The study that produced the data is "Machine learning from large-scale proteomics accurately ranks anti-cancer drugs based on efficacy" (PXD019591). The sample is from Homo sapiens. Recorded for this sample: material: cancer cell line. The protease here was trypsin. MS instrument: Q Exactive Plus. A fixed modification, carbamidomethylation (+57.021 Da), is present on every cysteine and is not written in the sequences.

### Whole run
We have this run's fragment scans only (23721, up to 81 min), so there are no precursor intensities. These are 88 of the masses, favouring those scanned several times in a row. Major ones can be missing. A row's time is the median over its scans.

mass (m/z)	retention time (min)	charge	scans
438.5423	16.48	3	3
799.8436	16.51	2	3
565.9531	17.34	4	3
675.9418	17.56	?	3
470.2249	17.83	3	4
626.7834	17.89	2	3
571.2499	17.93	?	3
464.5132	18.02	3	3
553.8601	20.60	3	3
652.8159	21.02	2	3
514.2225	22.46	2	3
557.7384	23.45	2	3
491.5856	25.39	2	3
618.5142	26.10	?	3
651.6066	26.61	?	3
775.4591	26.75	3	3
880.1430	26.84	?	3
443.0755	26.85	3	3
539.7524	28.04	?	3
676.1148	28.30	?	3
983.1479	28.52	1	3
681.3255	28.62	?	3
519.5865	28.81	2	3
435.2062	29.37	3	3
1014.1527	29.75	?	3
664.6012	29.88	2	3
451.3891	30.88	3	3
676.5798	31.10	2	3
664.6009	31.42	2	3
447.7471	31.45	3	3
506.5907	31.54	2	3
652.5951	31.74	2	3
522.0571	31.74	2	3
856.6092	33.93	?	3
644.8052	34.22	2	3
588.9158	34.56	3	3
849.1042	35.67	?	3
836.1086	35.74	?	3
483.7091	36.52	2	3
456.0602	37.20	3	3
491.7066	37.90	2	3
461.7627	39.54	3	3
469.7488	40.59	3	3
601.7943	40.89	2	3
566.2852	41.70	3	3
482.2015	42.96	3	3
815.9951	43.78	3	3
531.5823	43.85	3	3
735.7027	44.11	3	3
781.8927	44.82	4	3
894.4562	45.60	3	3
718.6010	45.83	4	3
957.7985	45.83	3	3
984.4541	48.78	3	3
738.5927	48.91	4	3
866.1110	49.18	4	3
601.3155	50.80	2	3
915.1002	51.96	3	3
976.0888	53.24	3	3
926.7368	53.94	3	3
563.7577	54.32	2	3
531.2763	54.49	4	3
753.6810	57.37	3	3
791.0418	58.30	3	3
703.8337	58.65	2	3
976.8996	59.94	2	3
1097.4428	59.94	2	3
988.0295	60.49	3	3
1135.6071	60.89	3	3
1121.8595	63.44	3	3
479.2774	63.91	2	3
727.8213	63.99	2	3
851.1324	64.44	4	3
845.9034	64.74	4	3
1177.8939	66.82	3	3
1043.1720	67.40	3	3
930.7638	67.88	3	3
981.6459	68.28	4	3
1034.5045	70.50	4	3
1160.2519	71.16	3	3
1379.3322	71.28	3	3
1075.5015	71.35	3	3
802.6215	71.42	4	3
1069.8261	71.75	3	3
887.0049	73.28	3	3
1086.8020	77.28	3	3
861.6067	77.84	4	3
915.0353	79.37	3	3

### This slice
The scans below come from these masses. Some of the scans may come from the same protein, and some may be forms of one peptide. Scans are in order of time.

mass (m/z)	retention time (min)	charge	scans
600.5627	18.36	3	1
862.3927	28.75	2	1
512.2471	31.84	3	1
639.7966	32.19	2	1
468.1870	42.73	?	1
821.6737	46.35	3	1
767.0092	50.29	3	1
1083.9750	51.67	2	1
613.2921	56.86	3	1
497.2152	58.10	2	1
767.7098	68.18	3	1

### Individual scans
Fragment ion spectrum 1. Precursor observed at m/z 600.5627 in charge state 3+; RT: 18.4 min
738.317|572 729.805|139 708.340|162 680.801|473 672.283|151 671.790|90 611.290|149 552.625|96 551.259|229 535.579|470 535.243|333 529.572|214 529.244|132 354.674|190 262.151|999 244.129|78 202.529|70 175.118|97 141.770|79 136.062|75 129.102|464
Fragment matches:
| m/z | ion |
|---|---|
| 262.151 | y2 |
| 354.674 | y6^2+ |
| 708.340 | y6 |
| 611.290 | y5 |
| 175.118 | y1 |
| 244.129 | b2 |
Putative peptide: KDS(+79.97)S(+79.97)DRENPPHDSR (strong, 90%)
Source protein: Protein Jade-3 (JADE3, Q92613)

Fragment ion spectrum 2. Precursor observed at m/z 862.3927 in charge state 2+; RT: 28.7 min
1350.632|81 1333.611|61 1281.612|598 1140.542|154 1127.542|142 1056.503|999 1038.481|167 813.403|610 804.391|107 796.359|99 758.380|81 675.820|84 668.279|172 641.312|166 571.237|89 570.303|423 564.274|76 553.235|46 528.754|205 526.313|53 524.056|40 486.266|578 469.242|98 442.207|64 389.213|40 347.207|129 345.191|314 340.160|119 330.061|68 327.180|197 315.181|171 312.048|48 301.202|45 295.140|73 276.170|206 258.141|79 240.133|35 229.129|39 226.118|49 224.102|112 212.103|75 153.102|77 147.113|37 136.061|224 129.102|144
Fragment matches:
| m/z | ion |
|---|---|
| 1056.503 | y11 |
| 813.403 | p-98^2+ |
| 1281.612 | y14 |
| 486.266 | y4 |
| 570.303 | b6-98 |
| 345.191 | b3-98 |
| 276.170 | b2 |
| 528.754 | y11^2+ |
| 668.279 | b6 |
| 641.312 | y14^2+ |
| 1140.542 | b13-98 |
| 129.102 | y1-18 |
| 1127.542 | y12 |
| 340.160 | int. QPN |
| 469.242 | y4-17 |
| 675.820 | y15-98^2+ |
| 1350.632 | y15-98 |
| 758.380 | y7 |
| 258.141 | y2-17 |
| 564.274 | y12^2+ |
| 212.103 | int. PN |
| 226.118 | int. QP |
| 389.213 | y3 |
| 147.113 | y1 |
Putative peptide: KFS(+79.97)PGAPGGSGSQPNQK (very strong, 99%)
Source protein: Zyxin (ZYX, Q15942)

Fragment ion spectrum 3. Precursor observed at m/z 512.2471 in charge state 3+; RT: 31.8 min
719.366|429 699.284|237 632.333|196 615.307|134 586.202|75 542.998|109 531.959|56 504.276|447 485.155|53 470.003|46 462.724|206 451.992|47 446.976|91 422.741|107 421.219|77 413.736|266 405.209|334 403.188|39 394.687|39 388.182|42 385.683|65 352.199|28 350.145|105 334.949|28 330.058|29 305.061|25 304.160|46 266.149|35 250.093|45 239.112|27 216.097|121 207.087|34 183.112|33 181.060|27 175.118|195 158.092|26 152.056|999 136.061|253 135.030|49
Fragment matches:
| m/z | ion |
|---|---|
| 504.276 | y4 |
| 719.366 | y6 |
| 405.209 | y3 |
| 699.284 | b6-18 |
| 632.333 | y5 |
| 175.118 | y1 |
| 615.307 | y5-17 |
| 216.097 | int. SQ |
| 350.145 | b6-18^2+ |
| 421.219 | b4-98 |
| 304.160 | y2 |
| 388.182 | y3-17 |
| 352.199 | b3 |
| 239.112 | int. TH |
| 158.092 | y1-17 |
| 305.061 | int. HS(+79.97) |
Putative peptide: ITHS(+79.97)PTVSQVTER (strong, 95%)
Source protein: Ankyrin-1 (ANK1, P16157)

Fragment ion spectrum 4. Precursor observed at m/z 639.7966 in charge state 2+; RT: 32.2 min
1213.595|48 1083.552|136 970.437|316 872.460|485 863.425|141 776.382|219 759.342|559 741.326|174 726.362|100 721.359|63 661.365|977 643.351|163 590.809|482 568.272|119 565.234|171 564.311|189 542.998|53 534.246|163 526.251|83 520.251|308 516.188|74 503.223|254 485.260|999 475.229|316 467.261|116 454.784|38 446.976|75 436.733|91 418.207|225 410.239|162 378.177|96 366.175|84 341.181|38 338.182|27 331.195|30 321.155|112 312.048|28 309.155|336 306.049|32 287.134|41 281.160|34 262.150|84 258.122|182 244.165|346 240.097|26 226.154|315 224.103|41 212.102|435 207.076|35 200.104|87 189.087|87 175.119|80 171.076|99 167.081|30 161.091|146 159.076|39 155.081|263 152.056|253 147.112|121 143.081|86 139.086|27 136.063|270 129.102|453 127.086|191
Fragment matches: -
Putative peptide: no reliable match

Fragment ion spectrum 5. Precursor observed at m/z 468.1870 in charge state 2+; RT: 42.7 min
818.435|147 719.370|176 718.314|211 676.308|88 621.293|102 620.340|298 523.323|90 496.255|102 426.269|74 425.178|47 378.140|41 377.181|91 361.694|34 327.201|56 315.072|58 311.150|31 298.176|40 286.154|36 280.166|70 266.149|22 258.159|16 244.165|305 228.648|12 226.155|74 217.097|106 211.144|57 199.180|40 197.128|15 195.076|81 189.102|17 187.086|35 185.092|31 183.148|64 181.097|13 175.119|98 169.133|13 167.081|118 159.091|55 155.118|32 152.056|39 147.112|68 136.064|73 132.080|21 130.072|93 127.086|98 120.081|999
Fragment matches:
| m/z | ion |
|---|---|
| 120.081 | imm F |
| 244.165 | y2 |
| 217.097 | b2-98 |
| 621.293 | y5 |
| 523.323 | y5-98 |
| 226.155 | y2-18 |
| 426.269 | y4-98 |
| 147.112 | y1 |
| 315.072 | b2 |
| 327.201 | y3-98 |
| 425.178 | y3 |
| 378.140 | int. PVT(+79.97) |
| 311.150 | y5^2+ |
| 197.128 | int. PV |
| 169.133 | int. PV-28 |
Putative peptide: FS(+79.97)PVT(+79.97)PK (very strong, 99%)
Source protein: Zyxin (ZYX, Q15942)

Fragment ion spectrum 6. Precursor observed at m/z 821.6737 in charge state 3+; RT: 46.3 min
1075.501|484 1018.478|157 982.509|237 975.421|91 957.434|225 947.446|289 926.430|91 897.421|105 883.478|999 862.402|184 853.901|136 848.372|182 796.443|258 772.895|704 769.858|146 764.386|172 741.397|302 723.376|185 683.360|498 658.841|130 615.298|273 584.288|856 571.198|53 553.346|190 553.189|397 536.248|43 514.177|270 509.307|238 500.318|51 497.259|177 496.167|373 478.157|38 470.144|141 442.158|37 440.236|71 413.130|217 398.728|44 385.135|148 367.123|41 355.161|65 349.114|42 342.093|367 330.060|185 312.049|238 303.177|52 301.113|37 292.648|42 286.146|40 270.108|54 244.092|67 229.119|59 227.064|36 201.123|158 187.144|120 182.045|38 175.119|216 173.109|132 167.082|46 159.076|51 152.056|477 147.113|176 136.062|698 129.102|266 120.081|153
Fragment matches:
| m/z | ion |
|---|---|
| 883.478 | y8 |
| 584.288 | y5 |
| 683.360 | y6 |
| 553.189 | b6-18 |
| 496.167 | b5-18 |
| 342.093 | b3 |
| 514.177 | b5 |
| 796.443 | y7 |
| 413.130 | b4 |
| 175.119 | y1 |
| 862.402 | y16-98^2+ |
| 497.259 | y4 |
| 201.123 | int. SL |
| 385.135 | a4 |
| 769.858 | y14-98^2+ |
| 975.421 | y18^2+ |
| 926.430 | y18-98^2+ |
| 440.236 | y3 |
| 244.092 | int. QD |
| 229.119 | int. EV |
| 571.198 | b6 |
| 303.177 | y2 |
| 159.076 | int. TG |
| 398.728 | y7^2+ |
| 292.648 | y5^2+ |
| 301.113 | int. GQD |
| 227.064 | b2 |
Putative peptide: (-17.03)-QDDATGAGQDS(+79.97)ENEVSLVSGHQR (very strong, 98%)
Source protein: Ankyrin-1 (ANK1, P16157)

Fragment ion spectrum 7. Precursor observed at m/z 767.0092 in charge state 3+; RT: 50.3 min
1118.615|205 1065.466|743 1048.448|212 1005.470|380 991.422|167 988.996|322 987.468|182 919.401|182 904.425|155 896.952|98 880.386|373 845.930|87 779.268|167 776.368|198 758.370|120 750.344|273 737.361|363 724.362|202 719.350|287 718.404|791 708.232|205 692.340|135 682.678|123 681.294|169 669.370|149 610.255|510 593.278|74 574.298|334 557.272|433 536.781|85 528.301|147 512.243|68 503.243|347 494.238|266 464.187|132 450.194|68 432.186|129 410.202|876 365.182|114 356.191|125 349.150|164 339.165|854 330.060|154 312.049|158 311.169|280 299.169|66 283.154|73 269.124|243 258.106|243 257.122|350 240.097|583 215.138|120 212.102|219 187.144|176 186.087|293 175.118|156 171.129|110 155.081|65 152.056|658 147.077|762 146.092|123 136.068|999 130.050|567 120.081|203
Fragment matches:
| m/z | ion |
|---|---|
| 410.202 | b4-17 |
| 339.165 | b3-17 |
| 147.077 | y1 |
| 1065.466 | y10-98 |
| 240.097 | b2-17 |
| 130.050 | y1-17 |
| 610.255 | y5-98 |
| 557.272 | b5-17 |
| 1005.470 | b9-18 |
| 880.386 | y8-98 |
| 737.361 | b6 |
| 257.122 | b2 |
| 574.298 | b5 |
| 186.087 | int. GQ |
| 719.350 | b6-18 |
| 258.106 | y2-18 |
| 708.232 | y5 |
| 120.081 | imm F |
| 776.368 | b7-18 |
| 187.144 | int. TL-28 |
| 681.294 | y6-98 |
| 779.268 | y6 |
| 349.150 | int. YGQ |
| 904.425 | b8-18 |
| 356.191 | b3 |
| 215.138 | int. TL |
| 450.194 | int. YGQT |
| 299.169 | int. QVA |
Putative peptide: QQVAFYGQTLGQAQAHS(+79.97)QEQ (strong, 90%)
Source protein: Far upstream element-binding protein 3 (FUBP3, Q96I24)

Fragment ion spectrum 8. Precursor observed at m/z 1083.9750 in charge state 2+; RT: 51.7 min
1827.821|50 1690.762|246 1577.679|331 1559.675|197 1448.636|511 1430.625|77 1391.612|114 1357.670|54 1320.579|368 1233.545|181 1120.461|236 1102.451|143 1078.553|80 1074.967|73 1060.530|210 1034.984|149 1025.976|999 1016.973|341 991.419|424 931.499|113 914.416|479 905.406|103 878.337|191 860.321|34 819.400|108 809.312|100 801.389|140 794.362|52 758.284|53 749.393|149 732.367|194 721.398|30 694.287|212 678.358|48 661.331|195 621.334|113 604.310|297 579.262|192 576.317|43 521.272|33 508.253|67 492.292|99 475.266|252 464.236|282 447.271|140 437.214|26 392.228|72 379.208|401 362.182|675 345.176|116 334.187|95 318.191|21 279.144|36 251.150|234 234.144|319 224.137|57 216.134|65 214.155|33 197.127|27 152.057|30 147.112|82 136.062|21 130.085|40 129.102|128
Fragment matches:
| m/z | ion |
|---|---|
| 362.182 | b3-17 |
| 1448.636 | y14-98 |
| 914.416 | y17-98^2+ |
| 991.419 | y9-98 |
| 379.208 | b3 |
| 1320.579 | y12-98 |
| 1577.679 | y15-98 |
| 234.144 | y2 |
| 604.310 | b5-17 |
| 464.236 | y4 |
| 1690.762 | y16-98 |
| 1120.461 | y10-98 |
| 251.150 | int. LH |
| 694.287 | y6 |
| 1060.530 | b10-18 |
| 661.331 | b6-17 |
| 732.367 | b7-17 |
| 579.262 | y5 |
| 878.337 | y8-98 |
| 1233.545 | y11-98 |
| 1034.984 | p-98^2+ |
| 749.393 | b7 |
| 129.102 | y1-18 |
| 345.176 | y3-18 |
| 1391.612 | y13-98 |
| 621.334 | b5 |
| 931.499 | b9-18 |
| 819.400 | b8-17 |
| 809.312 | y7 |
| 492.292 | b4 |
| 147.112 | y1 |
| 1078.553 | b10 |
| 1074.967 | p-18^2+ |
| 216.134 | y2-18 |
| 224.137 | b2-18 |
| 1827.821 | y17-98 |
| 678.358 | b6 |
| 130.085 | y1-17 |
| 214.155 | a2 |
| 721.398 | a7 |
| 437.214 | int. HLEG |
Putative peptide: QLHLEGASLELS(+79.97)DDDTESK (very strong, 99%)
Source protein: Myosin-10 (MYH10, P35580)

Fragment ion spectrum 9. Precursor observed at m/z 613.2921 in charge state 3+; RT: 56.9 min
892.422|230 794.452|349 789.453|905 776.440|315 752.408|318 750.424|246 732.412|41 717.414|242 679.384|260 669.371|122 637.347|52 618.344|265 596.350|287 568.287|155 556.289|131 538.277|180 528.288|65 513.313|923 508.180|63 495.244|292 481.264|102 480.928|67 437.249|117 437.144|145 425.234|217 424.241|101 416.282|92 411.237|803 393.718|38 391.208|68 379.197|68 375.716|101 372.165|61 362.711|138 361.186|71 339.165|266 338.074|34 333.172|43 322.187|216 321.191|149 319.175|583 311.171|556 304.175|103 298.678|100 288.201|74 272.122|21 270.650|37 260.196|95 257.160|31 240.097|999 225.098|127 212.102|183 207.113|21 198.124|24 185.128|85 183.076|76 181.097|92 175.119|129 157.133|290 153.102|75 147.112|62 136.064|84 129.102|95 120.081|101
Fragment matches: -
Putative peptide: not identified

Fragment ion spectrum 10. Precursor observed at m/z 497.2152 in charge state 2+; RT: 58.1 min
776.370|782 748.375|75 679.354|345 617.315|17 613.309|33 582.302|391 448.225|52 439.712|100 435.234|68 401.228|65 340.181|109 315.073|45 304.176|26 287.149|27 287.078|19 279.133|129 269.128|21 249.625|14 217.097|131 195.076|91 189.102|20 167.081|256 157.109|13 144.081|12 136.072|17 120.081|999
Fragment matches:
| m/z | ion |
|---|---|
| 120.081 | imm F |
| 582.302 | y4 |
| 679.354 | y5 |
| 217.097 | b2-98 |
| 279.133 | y2 |
| 340.181 | y5^2+ |
| 748.375 | y6-98 |
| 435.234 | y3 |
| 401.228 | int. PFR |
| 448.225 | p-98^2+ |
| 315.073 | b2 |
| 304.176 | int. FR |
| 287.078 | a2 |
| 617.315 | b5-98 |
Putative peptide: FS(+79.97)PFRPY (very strong, 99%)
Source protein: Serine/arginine-rich splicing factor 9 (SRSF9, Q13242)

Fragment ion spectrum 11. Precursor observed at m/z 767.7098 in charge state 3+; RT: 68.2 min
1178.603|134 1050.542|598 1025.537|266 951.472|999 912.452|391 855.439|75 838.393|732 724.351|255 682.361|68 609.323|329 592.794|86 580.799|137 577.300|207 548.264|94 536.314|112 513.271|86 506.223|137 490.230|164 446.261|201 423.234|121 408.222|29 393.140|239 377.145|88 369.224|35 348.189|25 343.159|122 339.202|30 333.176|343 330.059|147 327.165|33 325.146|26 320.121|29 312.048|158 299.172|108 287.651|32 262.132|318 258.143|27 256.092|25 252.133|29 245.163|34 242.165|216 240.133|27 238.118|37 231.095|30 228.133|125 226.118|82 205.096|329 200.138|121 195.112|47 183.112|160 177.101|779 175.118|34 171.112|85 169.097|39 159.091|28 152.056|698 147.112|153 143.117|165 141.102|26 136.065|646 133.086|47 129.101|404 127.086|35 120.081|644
Fragment matches:
| m/z | ion |
|---|---|
| 951.472 | y8 |
| 177.101 | a2 |
| 838.393 | y7 |
| 120.081 | imm F |
| 1050.542 | y9 |
| 129.101 | y1-18 |
| 912.452 | b10-98 |
| 333.176 | y3 |
| 205.096 | b2 |
| 609.323 | y5 |
| 1025.537 | b11-98 |
| 724.351 | y6 |
| 393.140 | int. NDY |
| 577.300 | b12-98^2+ |
| 446.261 | y4 |
| 143.117 | int. GL-28 |
| 490.230 | b5 |
| 147.112 | y1 |
| 580.799 | y10-18^2+ |
| 506.223 | int. LNDY |
| 1178.603 | y10 |
| 228.133 | int. QV |
| 343.159 | int. LND |
| 200.138 | int. QV-28 |
| 299.172 | int. GLQ |
| 377.145 | b4 |
| 513.271 | b11-98^2+ |
| 171.112 | int. GL |
| 226.118 | int. PAG |
| 855.439 | b9-98 |
| 169.097 | int. PA |
| 339.202 | int. PAGL |
| 320.121 | int. FGD |
| 141.102 | int. PA-28 |
| 348.189 | int. YLA |
Putative peptide: GFGDLKS(+79.97)PAGLQVLNDYLADK (very strong, 99%)
Source protein: Elongation factor 1-beta (EEF1B2, P24534)

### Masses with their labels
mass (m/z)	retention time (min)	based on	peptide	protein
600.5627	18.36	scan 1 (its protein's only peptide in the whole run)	KDS(+79.97)S(+79.97)DRENPPHDSR	JADE3 (rests on one peptide)
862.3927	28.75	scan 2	KFS(+79.97)PGAPGGSGSQPNQK	ZYX
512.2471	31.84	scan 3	ITHS(+79.97)PTVSQVTER	ANK1
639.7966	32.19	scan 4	unknown	-
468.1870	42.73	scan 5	FS(+79.97)PVT(+79.97)PK	ZYX
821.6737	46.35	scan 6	(-17.03)-QDDATGAGQDS(+79.97)ENEVSLVSGHQR	ANK1
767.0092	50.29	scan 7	QQVAFYGQTLGQAQAHS(+79.97)QEQ	FUBP3
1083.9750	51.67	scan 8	QLHLEGASLELS(+79.97)DDDTESK	MYH10
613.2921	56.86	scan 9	unknown	-
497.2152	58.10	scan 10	FS(+79.97)PFRPY	SRSF9
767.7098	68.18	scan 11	GFGDLKS(+79.97)PAGLQVLNDYLADK	EEF1B2

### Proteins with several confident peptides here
- Scans 2 and 5: 2 peptides of Zyxin (ZYX, Q15942). These scans cover residues 266-272 and 279-295 of its 572 residues.
- Scans 3 and 6: 2 peptides of Ankyrin-1 (ANK1, P16157). These scans cover residues 1656-1678 and 1683-1695 of its 1881 residues.